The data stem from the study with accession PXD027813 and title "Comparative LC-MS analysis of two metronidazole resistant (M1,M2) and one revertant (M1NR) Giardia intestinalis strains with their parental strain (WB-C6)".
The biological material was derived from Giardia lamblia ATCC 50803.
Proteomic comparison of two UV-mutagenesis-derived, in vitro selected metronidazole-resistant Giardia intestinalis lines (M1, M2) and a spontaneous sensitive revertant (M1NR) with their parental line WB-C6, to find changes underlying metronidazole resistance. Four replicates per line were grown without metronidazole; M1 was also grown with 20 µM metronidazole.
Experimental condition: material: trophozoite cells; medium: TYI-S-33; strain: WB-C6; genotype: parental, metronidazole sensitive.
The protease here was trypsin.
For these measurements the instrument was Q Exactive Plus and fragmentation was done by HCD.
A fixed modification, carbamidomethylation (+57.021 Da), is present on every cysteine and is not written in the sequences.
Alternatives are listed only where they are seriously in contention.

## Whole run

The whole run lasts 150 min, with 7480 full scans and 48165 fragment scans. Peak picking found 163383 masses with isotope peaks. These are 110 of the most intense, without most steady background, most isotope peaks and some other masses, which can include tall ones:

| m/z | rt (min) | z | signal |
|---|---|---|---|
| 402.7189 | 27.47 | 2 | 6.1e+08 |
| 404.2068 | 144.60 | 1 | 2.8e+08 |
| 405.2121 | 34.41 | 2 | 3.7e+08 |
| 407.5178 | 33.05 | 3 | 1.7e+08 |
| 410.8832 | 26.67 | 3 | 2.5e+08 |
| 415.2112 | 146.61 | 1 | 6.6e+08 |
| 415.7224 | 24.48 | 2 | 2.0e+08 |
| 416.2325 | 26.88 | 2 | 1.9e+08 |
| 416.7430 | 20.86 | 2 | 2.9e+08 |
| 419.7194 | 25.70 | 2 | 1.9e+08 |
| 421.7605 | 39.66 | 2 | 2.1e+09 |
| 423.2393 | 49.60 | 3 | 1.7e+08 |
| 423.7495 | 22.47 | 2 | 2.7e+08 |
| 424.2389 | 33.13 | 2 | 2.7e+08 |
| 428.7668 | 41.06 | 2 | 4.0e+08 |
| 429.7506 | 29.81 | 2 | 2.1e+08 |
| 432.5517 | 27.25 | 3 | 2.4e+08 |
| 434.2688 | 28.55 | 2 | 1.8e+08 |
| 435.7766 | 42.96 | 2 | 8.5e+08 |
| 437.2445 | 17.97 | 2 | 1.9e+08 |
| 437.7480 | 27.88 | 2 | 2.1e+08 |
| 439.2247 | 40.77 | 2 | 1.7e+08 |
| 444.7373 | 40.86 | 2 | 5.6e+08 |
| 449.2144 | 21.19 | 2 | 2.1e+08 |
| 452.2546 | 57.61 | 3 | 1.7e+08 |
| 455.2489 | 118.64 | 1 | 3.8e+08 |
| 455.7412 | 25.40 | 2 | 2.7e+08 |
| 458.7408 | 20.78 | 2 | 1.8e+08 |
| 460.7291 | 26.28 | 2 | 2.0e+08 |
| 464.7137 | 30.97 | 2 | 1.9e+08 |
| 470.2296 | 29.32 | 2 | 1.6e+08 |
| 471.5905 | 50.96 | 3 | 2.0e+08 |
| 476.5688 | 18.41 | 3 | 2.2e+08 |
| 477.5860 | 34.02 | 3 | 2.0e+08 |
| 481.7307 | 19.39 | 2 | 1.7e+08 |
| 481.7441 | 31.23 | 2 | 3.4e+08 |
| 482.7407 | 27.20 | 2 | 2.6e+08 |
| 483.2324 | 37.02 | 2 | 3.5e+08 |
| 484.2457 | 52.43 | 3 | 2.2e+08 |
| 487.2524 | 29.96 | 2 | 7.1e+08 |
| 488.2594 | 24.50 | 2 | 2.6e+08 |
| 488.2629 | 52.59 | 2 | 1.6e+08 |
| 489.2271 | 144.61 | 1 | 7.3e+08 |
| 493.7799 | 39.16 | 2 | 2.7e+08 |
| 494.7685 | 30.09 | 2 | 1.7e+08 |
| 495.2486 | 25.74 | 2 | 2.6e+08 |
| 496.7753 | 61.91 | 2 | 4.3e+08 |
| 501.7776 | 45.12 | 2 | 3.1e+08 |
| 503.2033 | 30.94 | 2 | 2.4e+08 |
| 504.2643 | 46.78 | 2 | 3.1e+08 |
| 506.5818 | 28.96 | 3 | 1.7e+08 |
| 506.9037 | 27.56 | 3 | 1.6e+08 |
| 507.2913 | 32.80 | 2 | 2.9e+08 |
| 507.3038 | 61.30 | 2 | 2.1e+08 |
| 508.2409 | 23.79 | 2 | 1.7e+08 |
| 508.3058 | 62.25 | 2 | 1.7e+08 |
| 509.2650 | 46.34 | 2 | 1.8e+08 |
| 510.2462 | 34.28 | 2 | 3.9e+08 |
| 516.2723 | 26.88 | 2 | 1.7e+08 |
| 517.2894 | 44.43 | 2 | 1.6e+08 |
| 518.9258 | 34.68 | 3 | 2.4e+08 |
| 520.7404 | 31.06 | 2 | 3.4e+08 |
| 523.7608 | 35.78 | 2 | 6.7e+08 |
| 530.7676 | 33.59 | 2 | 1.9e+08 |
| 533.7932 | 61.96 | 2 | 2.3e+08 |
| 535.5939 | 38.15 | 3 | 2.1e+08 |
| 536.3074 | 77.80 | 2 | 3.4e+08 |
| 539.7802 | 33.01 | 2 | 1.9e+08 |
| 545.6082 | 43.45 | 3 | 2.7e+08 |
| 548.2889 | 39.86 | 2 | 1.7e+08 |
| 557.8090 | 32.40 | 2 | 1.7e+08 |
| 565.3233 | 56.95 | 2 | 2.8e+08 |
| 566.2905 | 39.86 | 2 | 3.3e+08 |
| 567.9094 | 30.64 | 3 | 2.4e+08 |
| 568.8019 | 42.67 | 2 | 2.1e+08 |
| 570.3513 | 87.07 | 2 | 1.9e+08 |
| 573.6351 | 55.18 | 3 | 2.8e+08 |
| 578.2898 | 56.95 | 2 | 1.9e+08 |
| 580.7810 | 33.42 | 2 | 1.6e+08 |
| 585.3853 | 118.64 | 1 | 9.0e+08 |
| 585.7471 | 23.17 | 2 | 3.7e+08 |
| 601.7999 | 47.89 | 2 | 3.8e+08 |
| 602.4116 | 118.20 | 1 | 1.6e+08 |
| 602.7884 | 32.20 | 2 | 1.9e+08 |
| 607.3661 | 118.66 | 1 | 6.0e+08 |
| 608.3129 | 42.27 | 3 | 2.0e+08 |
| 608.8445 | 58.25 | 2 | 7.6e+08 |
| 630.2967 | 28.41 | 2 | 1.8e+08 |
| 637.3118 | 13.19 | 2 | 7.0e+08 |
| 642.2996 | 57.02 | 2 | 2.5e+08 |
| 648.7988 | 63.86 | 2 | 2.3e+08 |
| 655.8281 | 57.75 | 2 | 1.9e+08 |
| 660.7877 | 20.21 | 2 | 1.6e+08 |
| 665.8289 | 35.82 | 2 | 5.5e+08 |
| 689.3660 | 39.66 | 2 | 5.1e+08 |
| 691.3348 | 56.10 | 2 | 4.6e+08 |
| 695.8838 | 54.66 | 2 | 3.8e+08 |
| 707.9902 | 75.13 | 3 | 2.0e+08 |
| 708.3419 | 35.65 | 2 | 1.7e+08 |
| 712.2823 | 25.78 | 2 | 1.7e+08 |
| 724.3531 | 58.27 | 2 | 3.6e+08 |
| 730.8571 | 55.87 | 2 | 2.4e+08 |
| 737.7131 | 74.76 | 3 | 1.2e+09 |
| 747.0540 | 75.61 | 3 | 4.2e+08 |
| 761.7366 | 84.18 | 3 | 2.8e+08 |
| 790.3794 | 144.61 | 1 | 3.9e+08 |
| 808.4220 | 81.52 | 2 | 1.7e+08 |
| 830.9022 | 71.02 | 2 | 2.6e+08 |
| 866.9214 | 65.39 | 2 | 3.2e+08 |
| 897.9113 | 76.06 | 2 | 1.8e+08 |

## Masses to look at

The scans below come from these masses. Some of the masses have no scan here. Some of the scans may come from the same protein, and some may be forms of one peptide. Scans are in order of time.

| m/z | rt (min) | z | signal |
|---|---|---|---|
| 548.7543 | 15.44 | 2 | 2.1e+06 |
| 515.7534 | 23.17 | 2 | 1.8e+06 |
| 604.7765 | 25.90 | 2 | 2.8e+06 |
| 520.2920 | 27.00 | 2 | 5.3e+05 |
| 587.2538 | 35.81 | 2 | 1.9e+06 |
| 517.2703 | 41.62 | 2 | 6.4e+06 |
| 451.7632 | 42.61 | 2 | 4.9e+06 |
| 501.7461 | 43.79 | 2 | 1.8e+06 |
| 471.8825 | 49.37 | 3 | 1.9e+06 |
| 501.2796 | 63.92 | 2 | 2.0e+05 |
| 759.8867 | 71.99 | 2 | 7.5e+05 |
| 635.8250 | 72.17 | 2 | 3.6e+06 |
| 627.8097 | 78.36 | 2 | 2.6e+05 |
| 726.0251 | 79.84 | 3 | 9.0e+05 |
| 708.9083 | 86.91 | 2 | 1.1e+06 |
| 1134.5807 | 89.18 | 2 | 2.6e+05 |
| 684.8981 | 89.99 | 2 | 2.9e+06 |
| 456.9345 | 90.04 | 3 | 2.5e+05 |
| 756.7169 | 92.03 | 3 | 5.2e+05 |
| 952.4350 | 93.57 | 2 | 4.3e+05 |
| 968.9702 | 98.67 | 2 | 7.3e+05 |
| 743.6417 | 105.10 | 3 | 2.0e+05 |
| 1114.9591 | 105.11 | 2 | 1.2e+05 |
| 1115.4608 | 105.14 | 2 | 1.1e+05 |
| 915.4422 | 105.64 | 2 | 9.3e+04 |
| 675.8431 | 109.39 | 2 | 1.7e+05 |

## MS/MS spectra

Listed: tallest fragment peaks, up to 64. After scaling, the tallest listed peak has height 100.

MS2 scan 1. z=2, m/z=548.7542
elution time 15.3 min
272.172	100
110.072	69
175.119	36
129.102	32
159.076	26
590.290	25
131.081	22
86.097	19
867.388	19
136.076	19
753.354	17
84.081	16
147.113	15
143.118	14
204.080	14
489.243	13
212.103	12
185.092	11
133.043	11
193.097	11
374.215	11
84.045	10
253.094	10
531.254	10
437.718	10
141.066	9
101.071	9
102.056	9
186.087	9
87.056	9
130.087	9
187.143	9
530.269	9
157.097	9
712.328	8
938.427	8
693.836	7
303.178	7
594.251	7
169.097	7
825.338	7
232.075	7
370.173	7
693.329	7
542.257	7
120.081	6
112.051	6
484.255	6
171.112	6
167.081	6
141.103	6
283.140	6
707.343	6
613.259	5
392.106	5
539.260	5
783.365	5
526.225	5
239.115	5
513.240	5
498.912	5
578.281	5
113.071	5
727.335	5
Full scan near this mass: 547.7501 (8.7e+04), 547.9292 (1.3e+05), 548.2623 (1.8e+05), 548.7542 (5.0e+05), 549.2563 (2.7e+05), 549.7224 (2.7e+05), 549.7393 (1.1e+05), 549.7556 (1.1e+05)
Leading candidate: ASANYTDAQR
Confidence in the match: confident
Source protein: Dipeptidyl peptidase 3 (GL50803_003822, A8BTV2)
Fragment annotation: y1 (175.119), y2 (303.178), y3 (374.215), y4 (489.243), y5 (590.290), y6 (753.354), y7 (867.388), y8 (938.427), y9²⁺ (513.240), b2 (159.076), b2-H2O (141.066), b3-H2O (212.103), a2 (131.081), imm. Q-NH3 (84.045), imm. N (87.056), imm. Q (101.071), imm. Y (136.076)

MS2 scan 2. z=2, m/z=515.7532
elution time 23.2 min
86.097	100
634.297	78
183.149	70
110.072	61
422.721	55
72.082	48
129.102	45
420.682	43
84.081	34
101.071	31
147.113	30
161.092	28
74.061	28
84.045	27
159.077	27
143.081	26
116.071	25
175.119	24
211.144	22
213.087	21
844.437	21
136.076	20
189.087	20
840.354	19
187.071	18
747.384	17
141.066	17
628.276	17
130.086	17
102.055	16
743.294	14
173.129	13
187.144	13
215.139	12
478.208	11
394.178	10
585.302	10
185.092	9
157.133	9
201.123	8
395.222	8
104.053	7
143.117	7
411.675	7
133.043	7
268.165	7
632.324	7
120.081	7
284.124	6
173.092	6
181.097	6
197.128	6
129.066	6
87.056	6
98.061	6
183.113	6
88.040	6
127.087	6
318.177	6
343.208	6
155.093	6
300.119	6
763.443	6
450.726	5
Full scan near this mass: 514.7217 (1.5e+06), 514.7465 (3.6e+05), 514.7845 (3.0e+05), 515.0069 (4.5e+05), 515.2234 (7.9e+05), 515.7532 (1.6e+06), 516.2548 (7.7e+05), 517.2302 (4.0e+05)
Leading candidate: GEPIGVCNGK
Confidence in the match: confident
Source protein: Dipeptidyl peptidase 3 (GL50803_003822, A8BTV2)
Fragment annotation: y1 (147.113), y3 (318.177), y4 (478.208), y6 (634.297), y7 (747.384), y8 (844.437), y8²⁺ (422.721), b2 (187.071), b3 (284.124), y1-H2O (129.102), y1-NH3 (130.086), a2 (159.077), internal PIG (268.165), imm. V (72.082), imm. E-H2O (84.045), imm. K-NH3 (84.081), imm. L/I (86.097), imm. N (87.056), imm. E (102.055), imm. C(cam) (133.043)

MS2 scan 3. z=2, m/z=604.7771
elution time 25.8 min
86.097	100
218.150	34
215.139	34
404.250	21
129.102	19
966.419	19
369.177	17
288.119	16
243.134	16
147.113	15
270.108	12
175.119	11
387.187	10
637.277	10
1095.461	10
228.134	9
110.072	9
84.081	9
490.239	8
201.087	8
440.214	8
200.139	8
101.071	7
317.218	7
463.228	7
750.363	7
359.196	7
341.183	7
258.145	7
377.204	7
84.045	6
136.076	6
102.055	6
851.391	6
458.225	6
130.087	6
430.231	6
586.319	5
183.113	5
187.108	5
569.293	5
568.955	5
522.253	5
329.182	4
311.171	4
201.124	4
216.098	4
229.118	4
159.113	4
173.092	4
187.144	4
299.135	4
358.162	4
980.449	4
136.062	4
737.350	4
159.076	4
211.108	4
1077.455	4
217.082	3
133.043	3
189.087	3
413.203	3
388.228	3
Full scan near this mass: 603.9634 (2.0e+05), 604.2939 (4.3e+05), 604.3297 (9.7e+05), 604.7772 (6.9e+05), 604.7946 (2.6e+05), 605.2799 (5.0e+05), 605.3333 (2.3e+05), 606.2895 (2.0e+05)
Leading candidate: IEDNSCLTEK
Confidence in the match: confident
Source protein: ornithine decarboxylase (GL50803_0094582, A8BFD3)
Fragment annotation: y1 (147.113), y3 (377.204), y6 (737.350), y6²⁺ (369.177), y7 (851.391), y8 (966.419), y9 (1095.461), b2 (243.134), b3 (358.162), y1-H2O (129.102), y1-NH3 (130.087), y2-H2O (258.145), y3-H2O (359.196), y9-H2O (1077.455), a2 (215.139), imm. E-H2O (84.045), imm. K-NH3 (84.081), imm. L/I (86.097), imm. E (102.055), imm. C(cam) (133.043)

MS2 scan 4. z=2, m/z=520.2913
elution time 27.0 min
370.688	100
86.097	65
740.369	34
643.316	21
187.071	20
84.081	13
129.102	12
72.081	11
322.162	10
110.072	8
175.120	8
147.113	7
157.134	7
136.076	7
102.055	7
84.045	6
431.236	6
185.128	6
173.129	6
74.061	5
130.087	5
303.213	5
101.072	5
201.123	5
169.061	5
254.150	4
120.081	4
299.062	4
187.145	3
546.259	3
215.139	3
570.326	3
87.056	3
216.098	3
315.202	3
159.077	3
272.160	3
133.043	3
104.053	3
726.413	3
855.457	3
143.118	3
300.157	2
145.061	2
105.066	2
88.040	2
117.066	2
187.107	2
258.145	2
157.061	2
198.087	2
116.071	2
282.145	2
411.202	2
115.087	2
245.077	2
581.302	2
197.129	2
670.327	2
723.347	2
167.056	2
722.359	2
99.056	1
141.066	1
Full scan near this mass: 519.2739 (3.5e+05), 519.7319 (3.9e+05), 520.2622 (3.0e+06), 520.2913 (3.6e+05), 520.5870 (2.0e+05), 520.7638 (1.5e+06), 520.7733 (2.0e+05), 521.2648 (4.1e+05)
Leading candidate: LAEGVGPTPAK
Confidence in the match: possible
Source protein: Kinesin-like protein (GL50803_0010137, A8BDB4), if the peptide is right
Fragment annotation: y1 (147.113), y3 (315.202), y6 (570.326), y8 (726.413), y9 (855.457), b2 (185.128), y1-H2O (129.102), y1-NH3 (130.087), y2-NH3 (201.123), a2 (157.134), internal VGP (254.150), imm. V (72.081), imm. T (74.061), imm. E-H2O (84.045), imm. K-NH3 (84.081), imm. L/I (86.097), imm. E (102.055)

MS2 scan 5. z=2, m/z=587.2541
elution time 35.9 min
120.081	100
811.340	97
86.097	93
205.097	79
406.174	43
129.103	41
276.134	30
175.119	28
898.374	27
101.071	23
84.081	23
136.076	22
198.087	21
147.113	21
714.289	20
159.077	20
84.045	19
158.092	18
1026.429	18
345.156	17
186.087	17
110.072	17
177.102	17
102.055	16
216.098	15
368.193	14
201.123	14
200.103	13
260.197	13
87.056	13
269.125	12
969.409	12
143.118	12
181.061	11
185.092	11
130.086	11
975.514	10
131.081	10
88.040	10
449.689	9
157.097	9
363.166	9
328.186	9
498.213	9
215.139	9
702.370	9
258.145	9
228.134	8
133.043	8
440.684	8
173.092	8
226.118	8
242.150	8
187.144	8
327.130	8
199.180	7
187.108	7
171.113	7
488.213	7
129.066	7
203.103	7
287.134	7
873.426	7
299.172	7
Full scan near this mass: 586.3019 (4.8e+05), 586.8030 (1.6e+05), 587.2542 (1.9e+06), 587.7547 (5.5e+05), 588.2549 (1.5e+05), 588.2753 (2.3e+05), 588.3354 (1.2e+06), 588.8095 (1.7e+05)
Leading candidate: FGASPSECYR
Confidence in the match: confident
Source protein: ornithine decarboxylase (GL50803_0094582, A8BFD3)
Fragment annotation: y1 (175.119), y3 (498.213), y5 (714.289), y6 (811.340), y6²⁺ (406.174), y7 (898.374), y7²⁺ (449.689), y8 (969.409), y9 (1026.429), b2 (205.097), b3 (276.134), b4 (363.166), y1-NH3 (158.092), y7-H2O²⁺ (440.684), b4-H2O (345.156), a2 (177.102), internal GA-CO (101.071), internal GA (129.066), internal AS-CO (131.081), internal SP-CO (157.097), internal AS (159.077), internal SP (185.092), internal GAS-H2O (198.087), internal GAS (216.098), imm. E-H2O (84.045), imm. E (102.055), imm. F (120.081), imm. C(cam) (133.043), imm. Y (136.076)

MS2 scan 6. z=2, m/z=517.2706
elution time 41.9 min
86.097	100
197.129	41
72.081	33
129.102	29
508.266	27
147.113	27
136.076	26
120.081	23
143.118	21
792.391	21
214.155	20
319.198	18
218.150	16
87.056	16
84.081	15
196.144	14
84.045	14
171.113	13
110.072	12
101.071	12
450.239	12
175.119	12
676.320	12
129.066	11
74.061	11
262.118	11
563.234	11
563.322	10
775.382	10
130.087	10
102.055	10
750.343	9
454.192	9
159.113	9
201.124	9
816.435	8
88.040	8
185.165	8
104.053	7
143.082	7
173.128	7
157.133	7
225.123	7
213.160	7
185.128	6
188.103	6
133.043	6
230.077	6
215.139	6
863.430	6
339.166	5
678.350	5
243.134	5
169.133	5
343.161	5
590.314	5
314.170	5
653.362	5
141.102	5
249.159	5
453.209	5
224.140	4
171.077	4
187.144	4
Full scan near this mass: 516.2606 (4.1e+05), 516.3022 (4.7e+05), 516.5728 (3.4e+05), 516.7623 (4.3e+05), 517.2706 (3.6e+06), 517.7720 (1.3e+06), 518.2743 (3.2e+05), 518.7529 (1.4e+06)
Leading candidate: QINDLMTAK
Confidence in the match: confident
Source protein: Dipeptidyl peptidase 3 (GL50803_003822, A8BTV2)
Fragment annotation: y1 (147.113), y2 (218.150), y3 (319.198), y4 (450.239), y5 (563.322), y6 (678.350), y7 (792.391), y1-H2O (129.102), y1-NH3 (130.087), y2-NH3 (201.124), b2-H2O (224.140), b2-NH3 (225.123), b3-NH3 (339.166), b4-H2O (453.209), b4-NH3 (454.192), a1 (101.071), a2 (214.155), p-H2O²⁺ (508.266), internal IND (343.161), imm. T (74.061), imm. Q-NH3 (84.045), imm. K-NH3 (84.081), imm. L/I (86.097), imm. N (87.056), imm. D (88.040), imm. M (104.053)

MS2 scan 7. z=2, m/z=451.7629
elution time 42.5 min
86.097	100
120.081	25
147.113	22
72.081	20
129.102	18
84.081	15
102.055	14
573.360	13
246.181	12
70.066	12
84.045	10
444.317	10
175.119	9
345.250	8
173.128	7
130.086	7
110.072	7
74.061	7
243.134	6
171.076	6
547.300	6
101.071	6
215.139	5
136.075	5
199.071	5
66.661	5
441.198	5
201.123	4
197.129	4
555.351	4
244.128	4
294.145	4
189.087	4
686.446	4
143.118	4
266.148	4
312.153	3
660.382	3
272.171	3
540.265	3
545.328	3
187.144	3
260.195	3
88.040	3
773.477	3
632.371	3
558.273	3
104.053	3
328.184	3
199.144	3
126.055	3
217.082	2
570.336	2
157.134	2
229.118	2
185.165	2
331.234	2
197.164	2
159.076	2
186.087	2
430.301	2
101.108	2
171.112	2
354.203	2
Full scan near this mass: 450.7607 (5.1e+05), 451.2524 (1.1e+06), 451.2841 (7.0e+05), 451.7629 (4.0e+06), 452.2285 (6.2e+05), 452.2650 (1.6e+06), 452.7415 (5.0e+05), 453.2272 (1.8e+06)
Leading candidate: ESLEVVVK
Confidence in the match: confident
Source protein: Dipeptidyl peptidase 3 (GL50803_003822, A8BTV2)
Fragment annotation: y1 (147.113), y2 (246.181), y3 (345.250), y4 (444.317), y5 (573.360), y6 (686.446), y7 (773.477), b2 (217.082), b5 (558.273), y1-H2O (129.102), y1-NH3 (130.086), y5-H2O (555.351), b2-H2O (199.071), b3-H2O (312.153), b4-H2O (441.198), b5-H2O (540.265), a1 (102.055), a2 (189.087), internal SL-CO (173.128), internal VV (199.144), internal SL (201.123), internal LE-CO (215.139), internal EV (229.118), internal LE (243.134), internal EVV (328.184), imm. V (72.081), imm. E-H2O (84.045), imm. K-NH3 (84.081), imm. L/I (86.097), imm. K (101.108)

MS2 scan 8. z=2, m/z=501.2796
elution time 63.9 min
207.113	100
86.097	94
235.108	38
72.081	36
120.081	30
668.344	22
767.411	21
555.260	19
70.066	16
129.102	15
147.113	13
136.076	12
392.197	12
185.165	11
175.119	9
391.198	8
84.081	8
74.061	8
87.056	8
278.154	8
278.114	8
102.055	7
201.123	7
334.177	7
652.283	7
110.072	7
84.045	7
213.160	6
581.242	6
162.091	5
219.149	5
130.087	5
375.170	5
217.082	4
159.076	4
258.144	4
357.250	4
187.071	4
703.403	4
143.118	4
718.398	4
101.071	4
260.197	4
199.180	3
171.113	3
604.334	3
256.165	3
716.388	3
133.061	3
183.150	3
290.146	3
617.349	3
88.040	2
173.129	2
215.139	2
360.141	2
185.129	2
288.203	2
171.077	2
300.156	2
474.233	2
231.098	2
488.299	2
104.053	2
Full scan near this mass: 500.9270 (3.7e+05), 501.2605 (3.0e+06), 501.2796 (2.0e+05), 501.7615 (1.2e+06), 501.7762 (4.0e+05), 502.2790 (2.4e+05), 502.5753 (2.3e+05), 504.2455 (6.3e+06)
Leading candidate: TDLLSDPLK
Confidence in the match: probable
Source protein: Kinesin-like protein (GL50803_0010137, A8BDB4)
Fragment annotation: y1 (147.113), y2 (260.197), y3 (357.250), b2 (217.082), y1-H2O (129.102), y1-NH3 (130.087), a1 (74.061), imm. P (70.066), imm. K-NH3 (84.081), imm. L/I (86.097), imm. D (88.040)

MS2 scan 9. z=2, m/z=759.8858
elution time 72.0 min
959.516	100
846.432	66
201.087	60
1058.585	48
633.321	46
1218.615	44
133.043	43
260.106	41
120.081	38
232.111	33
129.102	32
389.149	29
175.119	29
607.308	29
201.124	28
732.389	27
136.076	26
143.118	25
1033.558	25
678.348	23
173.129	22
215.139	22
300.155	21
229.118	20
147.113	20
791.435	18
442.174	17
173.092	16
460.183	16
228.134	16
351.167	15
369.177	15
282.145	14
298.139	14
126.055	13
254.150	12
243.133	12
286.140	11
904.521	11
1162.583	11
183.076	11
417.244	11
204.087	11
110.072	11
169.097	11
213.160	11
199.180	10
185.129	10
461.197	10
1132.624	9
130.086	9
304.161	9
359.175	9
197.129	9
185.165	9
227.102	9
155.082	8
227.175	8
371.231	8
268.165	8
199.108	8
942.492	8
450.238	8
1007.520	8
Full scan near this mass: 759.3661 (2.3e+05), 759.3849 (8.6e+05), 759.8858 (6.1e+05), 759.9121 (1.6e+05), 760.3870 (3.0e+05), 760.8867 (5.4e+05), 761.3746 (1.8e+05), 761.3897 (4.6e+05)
Leading candidate: EAVCVLNVSEIER picked at isotope +1
Confidence in the match: confident
Source protein: ornithine decarboxylase (GL50803_0094582, A8BFD3)
Fragment annotation: y1 (175.119), y2 (304.161), y3 (417.244), y5 (633.321), y6 (732.389), y7 (846.432), y8 (959.516), y9 (1058.585), y10 (1218.615), b2 (201.087), b3 (300.155), b4 (460.183), y8-NH3 (942.492), b2-H2O (183.076), b3-H2O (282.145), b4-H2O (442.174), a2 (173.092), internal VL-CO (185.165), internal VL (213.160), internal EI-CO (215.139), internal LN (228.134), internal VC-CO (232.111), internal EI (243.133), internal VC (260.106), internal VCV (359.175), imm. C(cam) (133.043)

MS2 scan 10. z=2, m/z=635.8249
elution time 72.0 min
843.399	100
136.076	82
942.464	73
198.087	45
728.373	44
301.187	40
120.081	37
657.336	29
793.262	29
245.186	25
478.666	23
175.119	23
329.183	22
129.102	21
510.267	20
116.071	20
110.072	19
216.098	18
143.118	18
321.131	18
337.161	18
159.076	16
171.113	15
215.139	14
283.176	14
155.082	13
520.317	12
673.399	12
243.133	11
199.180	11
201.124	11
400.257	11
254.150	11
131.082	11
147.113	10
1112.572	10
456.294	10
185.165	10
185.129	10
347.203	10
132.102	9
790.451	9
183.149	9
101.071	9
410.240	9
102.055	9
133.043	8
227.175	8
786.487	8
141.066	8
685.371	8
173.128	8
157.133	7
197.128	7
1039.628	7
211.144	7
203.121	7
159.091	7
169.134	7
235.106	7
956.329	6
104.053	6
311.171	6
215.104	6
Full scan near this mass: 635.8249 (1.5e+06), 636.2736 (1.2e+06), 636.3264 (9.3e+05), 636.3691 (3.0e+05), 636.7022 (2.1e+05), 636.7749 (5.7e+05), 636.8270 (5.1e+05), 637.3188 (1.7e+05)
Leading candidate: GTGLVDAFYTAR
Confidence in the match: confident
Source protein: Dipeptidyl peptidase 3 (GL50803_003822, A8BTV2)
Fragment annotation: y1 (175.119), y3 (347.203), y4 (510.267), y5 (657.336), y6 (728.373), y7 (843.399), y8 (942.464), y10 (1112.572), b2 (159.076), b3 (216.098), b4 (329.183), b2-H2O (141.066), b3-H2O (198.087), b4-H2O (311.171), b5-H2O (410.240), a2 (131.082), a4 (301.187), internal GL-CO (143.118), internal GL (171.113), internal VD (215.104), imm. F (120.081), imm. Y (136.076)

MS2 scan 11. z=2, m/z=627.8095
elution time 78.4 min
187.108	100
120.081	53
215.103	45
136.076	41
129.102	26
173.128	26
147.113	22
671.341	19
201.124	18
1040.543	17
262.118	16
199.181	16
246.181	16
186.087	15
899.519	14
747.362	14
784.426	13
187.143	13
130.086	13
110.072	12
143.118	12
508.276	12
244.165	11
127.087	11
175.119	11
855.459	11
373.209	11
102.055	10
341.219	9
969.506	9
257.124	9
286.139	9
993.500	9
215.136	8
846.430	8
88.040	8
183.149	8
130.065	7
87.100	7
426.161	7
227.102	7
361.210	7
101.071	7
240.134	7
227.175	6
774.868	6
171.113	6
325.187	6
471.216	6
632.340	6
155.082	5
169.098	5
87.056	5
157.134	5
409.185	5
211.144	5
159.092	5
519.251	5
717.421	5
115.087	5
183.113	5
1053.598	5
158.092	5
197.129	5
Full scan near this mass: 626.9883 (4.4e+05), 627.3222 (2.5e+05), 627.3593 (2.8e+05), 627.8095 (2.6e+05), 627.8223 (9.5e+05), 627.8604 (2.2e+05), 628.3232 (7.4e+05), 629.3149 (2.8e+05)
Leading candidate: FNFVDLAGSER
Confidence in the match: confident
Source protein: Kinesin-like protein (GL50803_0010137, A8BDB4)
Fragment annotation: y1 (175.119), y5 (519.251), y6 (632.340), y7 (747.362), y8 (846.430), y9 (993.500), b2 (262.118), b3 (409.185), y1-NH3 (158.092), imm. N (87.056), imm. D (88.040), imm. E (102.055), imm. F (120.081)

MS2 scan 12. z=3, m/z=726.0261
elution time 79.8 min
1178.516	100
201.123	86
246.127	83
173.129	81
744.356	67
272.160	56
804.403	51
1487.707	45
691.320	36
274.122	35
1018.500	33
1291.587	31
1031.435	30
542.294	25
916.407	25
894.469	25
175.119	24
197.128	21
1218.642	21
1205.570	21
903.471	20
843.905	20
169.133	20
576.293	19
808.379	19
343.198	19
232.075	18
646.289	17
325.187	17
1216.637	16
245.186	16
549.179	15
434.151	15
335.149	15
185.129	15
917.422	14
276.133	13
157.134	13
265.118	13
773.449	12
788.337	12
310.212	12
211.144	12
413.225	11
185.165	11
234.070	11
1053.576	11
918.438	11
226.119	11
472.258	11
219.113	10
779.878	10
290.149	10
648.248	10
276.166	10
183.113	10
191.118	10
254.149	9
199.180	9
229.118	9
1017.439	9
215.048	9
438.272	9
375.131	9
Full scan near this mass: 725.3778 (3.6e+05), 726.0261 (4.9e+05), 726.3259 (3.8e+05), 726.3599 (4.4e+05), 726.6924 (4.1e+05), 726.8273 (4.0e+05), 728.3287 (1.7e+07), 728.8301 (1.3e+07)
Leading candidate: SLAAFAGAPVLFDQCSQHTR
Confidence in the match: confident
Source protein: Dipeptidyl peptidase 3 (GL50803_003822, A8BTV2)
Fragment annotation: y1 (175.119), y2 (276.166), y3 (413.225), y6 (788.337), y7 (916.407), y8 (1031.435), y9 (1178.516), y10 (1291.587), y10²⁺ (646.289), y12 (1487.707), y12²⁺ (744.356), y13²⁺ (779.878), y14²⁺ (808.379), y15²⁺ (843.905), b2 (201.123), b3 (272.160), b4 (343.198), b2-H2O (183.113), b3-H2O (254.149), b4-H2O (325.187), b5-H2O (472.258), a2 (173.129), internal LA-CO (157.134), internal PV-CO (169.133), internal LA (185.129), internal AF-CO (191.118), internal PV (197.128), internal AF (219.113), internal GAP (226.119), internal FAG (276.133), internal AAF (290.149), internal PVL (310.212)

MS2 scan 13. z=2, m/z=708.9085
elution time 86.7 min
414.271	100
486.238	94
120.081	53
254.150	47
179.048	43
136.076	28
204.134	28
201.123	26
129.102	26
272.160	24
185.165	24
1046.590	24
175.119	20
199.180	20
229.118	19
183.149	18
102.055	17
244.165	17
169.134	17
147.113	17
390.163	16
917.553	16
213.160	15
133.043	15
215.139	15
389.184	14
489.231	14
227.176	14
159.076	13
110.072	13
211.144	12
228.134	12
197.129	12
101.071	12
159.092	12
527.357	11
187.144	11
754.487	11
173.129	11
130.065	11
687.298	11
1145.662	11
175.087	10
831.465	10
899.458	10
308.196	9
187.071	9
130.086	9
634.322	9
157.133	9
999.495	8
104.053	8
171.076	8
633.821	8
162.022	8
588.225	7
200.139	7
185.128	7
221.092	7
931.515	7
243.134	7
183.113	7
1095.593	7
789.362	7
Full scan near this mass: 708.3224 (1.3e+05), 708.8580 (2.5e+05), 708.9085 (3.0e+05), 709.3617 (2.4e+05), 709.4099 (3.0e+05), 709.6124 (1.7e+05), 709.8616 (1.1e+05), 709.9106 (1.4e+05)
Leading candidate: ASLVEYNLLPIGK
Confidence in the match: confident
Source protein: ornithine decarboxylase (GL50803_0094582, A8BFD3)
Fragment annotation: y1 (147.113), y2 (204.134), y4 (414.271), y5 (527.357), y7 (754.487), y8 (917.553), y9 (1046.590), y10 (1145.662), b2 (159.076), b3 (272.160), y1-H2O (129.102), y1-NH3 (130.086), b3-H2O (254.150), a3 (244.165), imm. E (102.055), imm. Y (136.076)

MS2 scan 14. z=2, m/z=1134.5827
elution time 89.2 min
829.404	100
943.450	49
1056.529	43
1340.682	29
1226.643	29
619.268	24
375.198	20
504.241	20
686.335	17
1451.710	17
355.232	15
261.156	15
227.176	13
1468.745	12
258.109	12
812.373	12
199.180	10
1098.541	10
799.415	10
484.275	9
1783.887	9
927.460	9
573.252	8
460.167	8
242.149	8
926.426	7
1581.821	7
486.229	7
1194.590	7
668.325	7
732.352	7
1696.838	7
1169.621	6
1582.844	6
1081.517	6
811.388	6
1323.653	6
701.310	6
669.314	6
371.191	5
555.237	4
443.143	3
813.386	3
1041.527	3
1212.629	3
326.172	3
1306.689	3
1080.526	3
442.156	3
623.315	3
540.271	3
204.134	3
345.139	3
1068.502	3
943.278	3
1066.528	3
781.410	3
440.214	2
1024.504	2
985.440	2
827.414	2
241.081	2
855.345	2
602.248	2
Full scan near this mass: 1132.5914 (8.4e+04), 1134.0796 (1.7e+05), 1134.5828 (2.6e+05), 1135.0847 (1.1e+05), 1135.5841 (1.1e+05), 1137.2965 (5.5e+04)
Leading candidate: LLQESDLQNGILNPLDENGGK picked at isotope +1
Confidence in the match: confident
Source protein: Dipeptidyl peptidase 3 (GL50803_003822, A8BTV2)
Fragment annotation: y2 (204.134), y3 (261.156), y4 (375.198), y5 (504.241), y6 (619.268), y7 (732.352), y8 (829.404), y9 (943.450), y10 (1056.529), y11 (1169.621), y12 (1226.643), y13 (1340.682), y14 (1468.745), y15 (1581.821), y16 (1696.838), y17 (1783.887), b2 (227.176), b3 (355.232), b4 (484.275), b6 (686.335), b7 (799.415), b9 (1041.527), b10 (1098.541), y5-H2O (486.229), y6-NH3 (602.248), y8-H2O (811.388), y8-NH3 (812.373), y9-NH3 (926.426), y13-NH3 (1323.653), y14-NH3 (1451.710), b6-H2O (668.325), b6-NH3 (669.314), b7-H2O (781.410), b9-NH3 (1024.504), b10-H2O (1080.526), b10-NH3 (1081.517), b11-NH3 (1194.590), b12-H2O (1306.689), a2 (199.180), internal LQ (242.149), internal QE (258.109), internal PLD (326.172), internal QES (345.139), internal LQE (371.191), internal NPLD (440.214), internal QESD (460.167)

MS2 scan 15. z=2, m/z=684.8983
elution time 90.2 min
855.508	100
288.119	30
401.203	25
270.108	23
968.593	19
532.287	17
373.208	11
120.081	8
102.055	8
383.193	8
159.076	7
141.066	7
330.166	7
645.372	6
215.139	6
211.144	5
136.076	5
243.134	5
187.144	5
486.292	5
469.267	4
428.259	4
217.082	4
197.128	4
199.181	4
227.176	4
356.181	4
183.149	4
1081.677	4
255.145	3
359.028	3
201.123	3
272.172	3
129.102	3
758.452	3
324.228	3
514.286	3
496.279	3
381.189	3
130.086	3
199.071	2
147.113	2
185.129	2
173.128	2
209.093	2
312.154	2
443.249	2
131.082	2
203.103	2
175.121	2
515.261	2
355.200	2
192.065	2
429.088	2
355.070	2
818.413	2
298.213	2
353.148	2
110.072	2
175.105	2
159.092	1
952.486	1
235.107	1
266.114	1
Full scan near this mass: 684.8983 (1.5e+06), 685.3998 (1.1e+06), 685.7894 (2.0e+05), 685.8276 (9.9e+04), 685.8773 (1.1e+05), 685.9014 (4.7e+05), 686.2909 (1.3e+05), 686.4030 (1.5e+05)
Leading candidate: ASEILPLLPYPR
Confidence in the match: confident
Source protein: Dipeptidyl peptidase 3 (GL50803_003822, A8BTV2)
Fragment annotation: y1 (175.121), y2 (272.172), y4 (532.287), y5 (645.372), y6 (758.452), y7 (855.508), y7²⁺ (428.259), y8 (968.593), y9 (1081.677), b2 (159.076), b3 (288.119), b4 (401.203), b5 (514.286), y2-NH3 (255.145), y4-NH3 (515.261), b2-H2O (141.066), b3-H2O (270.108), b4-H2O (383.193), b5-H2O (496.279), a2 (131.082), a4 (373.208), a5 (486.292), internal LP-CO (183.149), internal SE-H2O (199.071), internal IL-CO (199.181), internal LP (211.144), internal EI-CO (215.139), internal SE (217.082), internal IL (227.176), internal EI (243.134), internal SEI-H2O (312.154), internal ILP (324.228), internal SEI (330.166), internal SEIL (443.249), imm. E (102.055), imm. Y (136.076)

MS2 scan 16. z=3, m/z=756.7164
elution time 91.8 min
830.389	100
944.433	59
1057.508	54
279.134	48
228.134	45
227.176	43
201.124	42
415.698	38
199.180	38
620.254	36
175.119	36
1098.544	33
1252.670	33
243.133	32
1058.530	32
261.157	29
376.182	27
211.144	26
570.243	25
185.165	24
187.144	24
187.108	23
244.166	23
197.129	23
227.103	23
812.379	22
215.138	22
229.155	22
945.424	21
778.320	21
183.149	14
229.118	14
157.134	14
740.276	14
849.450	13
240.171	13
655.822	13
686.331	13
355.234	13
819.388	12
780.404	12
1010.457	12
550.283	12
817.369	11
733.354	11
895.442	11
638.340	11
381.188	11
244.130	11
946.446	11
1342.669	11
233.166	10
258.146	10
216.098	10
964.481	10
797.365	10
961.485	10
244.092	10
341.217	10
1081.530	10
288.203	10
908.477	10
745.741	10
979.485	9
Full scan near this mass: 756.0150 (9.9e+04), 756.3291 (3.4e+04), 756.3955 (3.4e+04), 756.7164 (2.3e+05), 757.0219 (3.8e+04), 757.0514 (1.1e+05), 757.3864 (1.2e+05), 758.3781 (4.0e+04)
Leading candidate: LLQESDLQNGILNPLDEN[+0.9840]GGK
Confidence in the match: confident
Source protein: Dipeptidyl peptidase 3 (GL50803_003822, A8BTV2)
Fragment annotation: y3 (261.157), y4 (376.182), y6 (620.254), y8 (830.389), y8²⁺ (415.698), y9 (944.433), y10 (1057.508), b2 (227.176), b3 (355.234), b6 (686.331), b10 (1098.544), y2-NH3 (187.108), y3-NH3 (244.130), y8-H2O (812.379), a2 (199.180), internal ILN (341.217), internal PLDEN[+0.9840] (570.243)

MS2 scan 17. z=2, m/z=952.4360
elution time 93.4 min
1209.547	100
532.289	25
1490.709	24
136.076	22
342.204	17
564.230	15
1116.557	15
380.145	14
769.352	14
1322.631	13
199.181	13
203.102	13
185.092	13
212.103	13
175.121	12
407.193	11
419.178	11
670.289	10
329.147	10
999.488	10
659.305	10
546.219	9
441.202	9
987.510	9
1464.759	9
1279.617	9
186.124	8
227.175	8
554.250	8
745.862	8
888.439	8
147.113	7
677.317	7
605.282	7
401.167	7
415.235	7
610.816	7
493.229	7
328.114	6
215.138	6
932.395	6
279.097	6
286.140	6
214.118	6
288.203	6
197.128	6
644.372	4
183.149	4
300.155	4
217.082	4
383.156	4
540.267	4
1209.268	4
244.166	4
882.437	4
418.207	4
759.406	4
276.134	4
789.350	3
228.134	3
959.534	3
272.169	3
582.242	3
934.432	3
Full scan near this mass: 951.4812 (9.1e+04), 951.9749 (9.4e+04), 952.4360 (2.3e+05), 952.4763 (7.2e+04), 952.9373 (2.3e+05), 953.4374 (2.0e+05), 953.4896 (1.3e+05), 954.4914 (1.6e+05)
Leading candidate: TTTDYLPDDIVNDYMK
Confidence in the match: confident
Source protein: Dipeptidyl peptidase 3 (GL50803_003822, A8BTV2)
Fragment annotation: y1 (147.113), y5 (670.289), y6 (769.352), y7 (882.437), y10 (1209.547), y10²⁺ (605.282), y11 (1322.631), b2 (203.102), b4 (419.178), b5 (582.242), b2-H2O (185.092), b3-H2O (286.140), b4-H2O (401.167), b5-H2O (564.230), b6-H2O (677.317), a5 (554.250), internal PDD (328.114), internal VND (329.147), internal TDY (380.145), internal LPDD (441.202), internal TDYL (493.229), internal PDDIV (540.267), imm. Y (136.076)

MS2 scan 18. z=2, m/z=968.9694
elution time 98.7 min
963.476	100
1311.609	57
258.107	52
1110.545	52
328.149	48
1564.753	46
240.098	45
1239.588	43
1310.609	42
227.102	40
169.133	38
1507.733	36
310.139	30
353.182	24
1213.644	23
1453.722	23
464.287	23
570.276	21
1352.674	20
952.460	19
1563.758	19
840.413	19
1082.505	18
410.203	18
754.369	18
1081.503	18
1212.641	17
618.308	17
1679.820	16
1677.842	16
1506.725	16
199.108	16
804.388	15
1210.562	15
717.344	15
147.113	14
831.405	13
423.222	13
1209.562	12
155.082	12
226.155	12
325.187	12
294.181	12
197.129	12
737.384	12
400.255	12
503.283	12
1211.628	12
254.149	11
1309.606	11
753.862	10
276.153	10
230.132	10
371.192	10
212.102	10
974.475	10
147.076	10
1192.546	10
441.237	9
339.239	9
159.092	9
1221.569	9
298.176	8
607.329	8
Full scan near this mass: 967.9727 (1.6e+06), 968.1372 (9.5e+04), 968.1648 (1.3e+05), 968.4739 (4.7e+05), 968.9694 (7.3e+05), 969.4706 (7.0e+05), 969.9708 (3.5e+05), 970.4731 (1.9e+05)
Leading candidate: WAPETIEFPETGDGIFK
Confidence in the match: confident
Source protein: Dipeptidyl peptidase 3 (GL50803_003822, A8BTV2)
Fragment annotation: y1 (147.113), y2 (294.181), y4 (464.287), y7 (737.384), y9 (963.476), y10 (1110.545), y11 (1239.588), y12 (1352.674), y13 (1453.722), y15 (1679.820), y15²⁺ (840.413), y11-H2O (1221.569), y14-H2O (1564.753), y15-H2O²⁺ (831.405), a2 (230.132), internal PET-H2O (310.139), internal PET (328.149), internal PETI (441.237), internal PETIE (570.276), internal PETIEF (717.344), imm. W (159.092)

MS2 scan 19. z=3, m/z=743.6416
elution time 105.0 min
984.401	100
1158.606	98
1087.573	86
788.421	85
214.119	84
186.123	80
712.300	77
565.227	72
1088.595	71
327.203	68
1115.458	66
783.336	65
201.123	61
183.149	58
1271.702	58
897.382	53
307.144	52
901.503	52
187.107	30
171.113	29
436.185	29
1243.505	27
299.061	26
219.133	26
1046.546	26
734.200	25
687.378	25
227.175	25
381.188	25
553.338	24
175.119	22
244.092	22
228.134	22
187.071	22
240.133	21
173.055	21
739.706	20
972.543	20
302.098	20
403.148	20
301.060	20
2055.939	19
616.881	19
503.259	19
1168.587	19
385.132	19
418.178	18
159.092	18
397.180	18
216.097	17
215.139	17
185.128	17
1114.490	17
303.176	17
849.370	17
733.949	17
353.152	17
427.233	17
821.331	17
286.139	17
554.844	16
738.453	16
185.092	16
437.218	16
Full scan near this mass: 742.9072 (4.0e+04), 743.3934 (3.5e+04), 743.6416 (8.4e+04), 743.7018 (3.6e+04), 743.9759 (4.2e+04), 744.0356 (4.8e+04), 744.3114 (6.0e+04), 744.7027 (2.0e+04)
Leading candidate: DGETYSSVFGAMSNAFEECK
Confidence in the match: confident
Source protein: Dipeptidyl peptidase 3 (GL50803_003822, A8BTV2)
Fragment annotation: y2 (307.144), y3 (436.185), y4 (565.227), y5 (712.300), y6 (783.336), y7 (897.382), y8 (984.401), y9 (1115.458), y11 (1243.505), b2 (173.055), b3 (302.098), b4 (403.148), b11 (1114.490), y3-H2O (418.178), b4-H2O (385.132), b8-H2O (821.331)

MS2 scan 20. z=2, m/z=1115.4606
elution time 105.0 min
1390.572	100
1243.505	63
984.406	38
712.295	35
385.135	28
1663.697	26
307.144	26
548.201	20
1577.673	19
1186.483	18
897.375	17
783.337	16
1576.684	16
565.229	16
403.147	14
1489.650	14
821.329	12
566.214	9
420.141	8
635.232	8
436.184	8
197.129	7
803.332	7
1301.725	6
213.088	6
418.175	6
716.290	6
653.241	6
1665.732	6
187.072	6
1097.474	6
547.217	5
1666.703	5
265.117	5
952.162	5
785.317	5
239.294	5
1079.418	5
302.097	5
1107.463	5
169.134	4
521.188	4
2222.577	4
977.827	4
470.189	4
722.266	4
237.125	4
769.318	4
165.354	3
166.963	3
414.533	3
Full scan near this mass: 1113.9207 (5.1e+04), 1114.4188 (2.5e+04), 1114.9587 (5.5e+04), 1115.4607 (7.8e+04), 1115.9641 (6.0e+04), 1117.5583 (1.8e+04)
Leading candidate: DGETYSSVFGAMSNAFEECK picked at isotope +1
Confidence in the match: confident
Source protein: Dipeptidyl peptidase 3 (GL50803_003822, A8BTV2)
Fragment annotation: y2 (307.144), y3 (436.184), y4 (565.229), y5 (712.295), y6 (783.337), y7 (897.375), y8 (984.406), y10 (1186.483), y11 (1243.505), y12 (1390.572), y13 (1489.650), y14 (1576.684), y15 (1663.697), b3 (302.097), b4 (403.147), b5 (566.214), b6 (653.241), y3-H2O (418.175), y4-H2O (547.217), b4-H2O (385.135), b5-H2O (548.201), b6-H2O (635.232), b7-H2O (722.266), b8-H2O (821.329), internal GE (187.072), internal TY-CO (237.125), internal TY (265.117)

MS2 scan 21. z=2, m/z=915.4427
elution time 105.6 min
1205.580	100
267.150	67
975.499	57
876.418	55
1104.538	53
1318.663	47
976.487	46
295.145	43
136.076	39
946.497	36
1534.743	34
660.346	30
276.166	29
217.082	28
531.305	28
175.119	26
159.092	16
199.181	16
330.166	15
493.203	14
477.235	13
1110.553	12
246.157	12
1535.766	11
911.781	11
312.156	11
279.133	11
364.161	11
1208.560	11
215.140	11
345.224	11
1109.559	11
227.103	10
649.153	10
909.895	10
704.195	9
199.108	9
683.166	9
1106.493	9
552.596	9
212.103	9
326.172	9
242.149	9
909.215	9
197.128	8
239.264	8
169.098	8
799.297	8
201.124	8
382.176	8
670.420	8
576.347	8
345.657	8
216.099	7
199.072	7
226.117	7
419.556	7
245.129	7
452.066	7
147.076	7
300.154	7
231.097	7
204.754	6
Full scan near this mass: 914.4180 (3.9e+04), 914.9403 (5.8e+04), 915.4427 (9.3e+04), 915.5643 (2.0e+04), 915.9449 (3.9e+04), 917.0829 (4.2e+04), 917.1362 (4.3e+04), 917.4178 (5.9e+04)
Leading candidate: FFSELTEVTDEWVAR picked at isotope +1
Confidence in the match: confident
Source protein: Dipeptidyl peptidase 3 (GL50803_003822, A8BTV2)
Fragment annotation: y1 (175.119), y2 (246.157), y3 (345.224), y4 (531.305), y5 (660.346), y7 (876.418), y8 (975.499), y9 (1104.538), y10 (1205.580), y11 (1318.663), y13 (1534.743), b2 (295.145), b3 (382.176), b3-H2O (364.161), b4-H2O (493.203), a2 (267.150), internal LT-H2O (197.128), internal SE-H2O (199.072), internal VT (201.124), internal LT (215.140), internal SE (217.082), internal TE (231.097), internal SEL-H2O (312.156), internal SEL (330.166), internal FSEL (477.235), imm. W (159.092)

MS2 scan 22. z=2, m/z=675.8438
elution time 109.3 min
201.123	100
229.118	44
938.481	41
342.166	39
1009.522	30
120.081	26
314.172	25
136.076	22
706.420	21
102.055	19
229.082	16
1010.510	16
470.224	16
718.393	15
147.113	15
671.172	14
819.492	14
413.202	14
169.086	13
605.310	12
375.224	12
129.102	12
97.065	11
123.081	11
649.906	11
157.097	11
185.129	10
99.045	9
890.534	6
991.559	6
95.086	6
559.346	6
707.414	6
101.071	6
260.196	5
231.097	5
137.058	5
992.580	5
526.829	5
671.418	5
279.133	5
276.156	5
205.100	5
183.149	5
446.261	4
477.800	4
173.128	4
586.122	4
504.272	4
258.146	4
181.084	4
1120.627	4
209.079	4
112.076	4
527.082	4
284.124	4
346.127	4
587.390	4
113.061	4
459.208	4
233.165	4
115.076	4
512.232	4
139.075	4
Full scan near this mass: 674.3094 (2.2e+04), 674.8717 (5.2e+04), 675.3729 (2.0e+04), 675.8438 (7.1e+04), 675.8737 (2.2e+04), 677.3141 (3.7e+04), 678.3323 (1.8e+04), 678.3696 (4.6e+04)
Leading candidate: [+42.0106]-ADIAGYITEDLK
Confidence in the match: confident
Source protein: Uncharacterized protein (GL50803_0020666, D3KH06)
Fragment annotation: y1 (147.113), y2 (260.196), y3 (375.224), y4 (504.272), y5 (605.310), y6 (718.393), y8 (938.481), y9 (1009.522), b2 (229.082), b3 (342.166), b4 (413.202), b5 (470.224), y1-H2O (129.102), a3 (314.172), internal TED (346.127), imm. E (102.055), imm. Y (136.076)
Further peaks fit a co-eluting peptide: DLETALFLAVEK (2+, m/z 674.87): b2 (229.118), y2 (276.156), y4 (446.261), b4 (459.208), y5 (559.346), y7 (819.492), y8 (890.534), y10 (1120.627)

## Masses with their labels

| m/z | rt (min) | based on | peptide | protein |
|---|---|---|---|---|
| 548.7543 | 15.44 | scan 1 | ASANYTDAQR | Dipeptidyl peptidase 3 (A8BTV2) |
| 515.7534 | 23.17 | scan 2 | GEPIGVCNGK | Dipeptidyl peptidase 3 (A8BTV2) |
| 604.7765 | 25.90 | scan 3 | IEDNSCLTEK | ornithine decarboxylase (A8BFD3) |
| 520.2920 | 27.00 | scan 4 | LAEGVGPTPAK (uncertain) | Kinesin-like protein (A8BDB4), if the peptide is right |
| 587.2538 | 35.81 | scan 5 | FGASPSECYR | ornithine decarboxylase (A8BFD3) |
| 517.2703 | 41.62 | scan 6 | QINDLMTAK | Dipeptidyl peptidase 3 (A8BTV2) |
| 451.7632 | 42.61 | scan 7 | ESLEVVVK | Dipeptidyl peptidase 3 (A8BTV2) |
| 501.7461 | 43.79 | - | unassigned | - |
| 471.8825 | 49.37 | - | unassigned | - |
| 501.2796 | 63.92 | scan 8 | TDLLSDPLK | Kinesin-like protein (A8BDB4) |
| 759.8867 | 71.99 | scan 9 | EAVCVLNVSEIER picked at isotope +1 | ornithine decarboxylase (A8BFD3) |
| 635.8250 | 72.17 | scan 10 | GTGLVDAFYTAR | Dipeptidyl peptidase 3 (A8BTV2) |
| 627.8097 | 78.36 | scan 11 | FNFVDLAGSER | Kinesin-like protein (A8BDB4) |
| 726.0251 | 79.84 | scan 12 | SLAAFAGAPVLFDQCSQHTR | Dipeptidyl peptidase 3 (A8BTV2) |
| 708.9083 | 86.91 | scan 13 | ASLVEYNLLPIGK | ornithine decarboxylase (A8BFD3) |
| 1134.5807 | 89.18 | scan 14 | LLQESDLQNGILNPLDENGGK picked at isotope +1 | Dipeptidyl peptidase 3 (A8BTV2) |
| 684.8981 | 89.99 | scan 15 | ASEILPLLPYPR | Dipeptidyl peptidase 3 (A8BTV2) |
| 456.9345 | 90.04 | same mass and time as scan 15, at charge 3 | ASEILPLLPYPR | Dipeptidyl peptidase 3 (A8BTV2) |
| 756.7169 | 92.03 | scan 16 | LLQESDLQNGILNPLDEN[+0.9840]GGK | Dipeptidyl peptidase 3 (A8BTV2) |
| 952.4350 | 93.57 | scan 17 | TTTDYLPDDIVNDYMK | Dipeptidyl peptidase 3 (A8BTV2) |
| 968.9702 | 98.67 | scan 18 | WAPETIEFPETGDGIFK | Dipeptidyl peptidase 3 (A8BTV2) |
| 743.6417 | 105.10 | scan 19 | DGETYSSVFGAMSNAFEECK | Dipeptidyl peptidase 3 (A8BTV2) |
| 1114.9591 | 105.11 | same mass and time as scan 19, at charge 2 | DGETYSSVFGAMSNAFEECK | Dipeptidyl peptidase 3 (A8BTV2) |
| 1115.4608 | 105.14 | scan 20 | DGETYSSVFGAMSNAFEECK picked at isotope +1 | Dipeptidyl peptidase 3 (A8BTV2) |
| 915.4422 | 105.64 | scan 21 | FFSELTEVTDEWVAR picked at isotope +1 | Dipeptidyl peptidase 3 (A8BTV2) |
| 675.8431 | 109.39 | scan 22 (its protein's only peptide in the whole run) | [+42.0106]-ADIAGYITEDLK | Uncharacterized protein (D3KH06) (rests on one peptide) |

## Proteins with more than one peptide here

- Scans 1, 2, 6, 7, 10, 12, 14, 15, 16, 17, 18, 19, 20 and 21: 12 peptides of Dipeptidyl peptidase 3 (GL50803_003822, A8BTV2). These scans cover residues 38-57, 127-134, 143-154, 190-198, 227-236, 344-355, 415-430, 453-473, 480-499, 571-587 and 614-638 of its 694 residues.
- Scans 3, 5, 9 and 13: 4 peptides of ornithine decarboxylase (GL50803_0094582, A8BFD3). These scans cover residues 7-19, 37-49, 173-182 and 320-329 of its 448 residues.
- Scans 8 and 11: 2 peptides of Kinesin-like protein (GL50803_0010137, A8BDB4). These scans cover residues 246-256 and 568-576 of its 756 residues. Scan 4 may belong here too.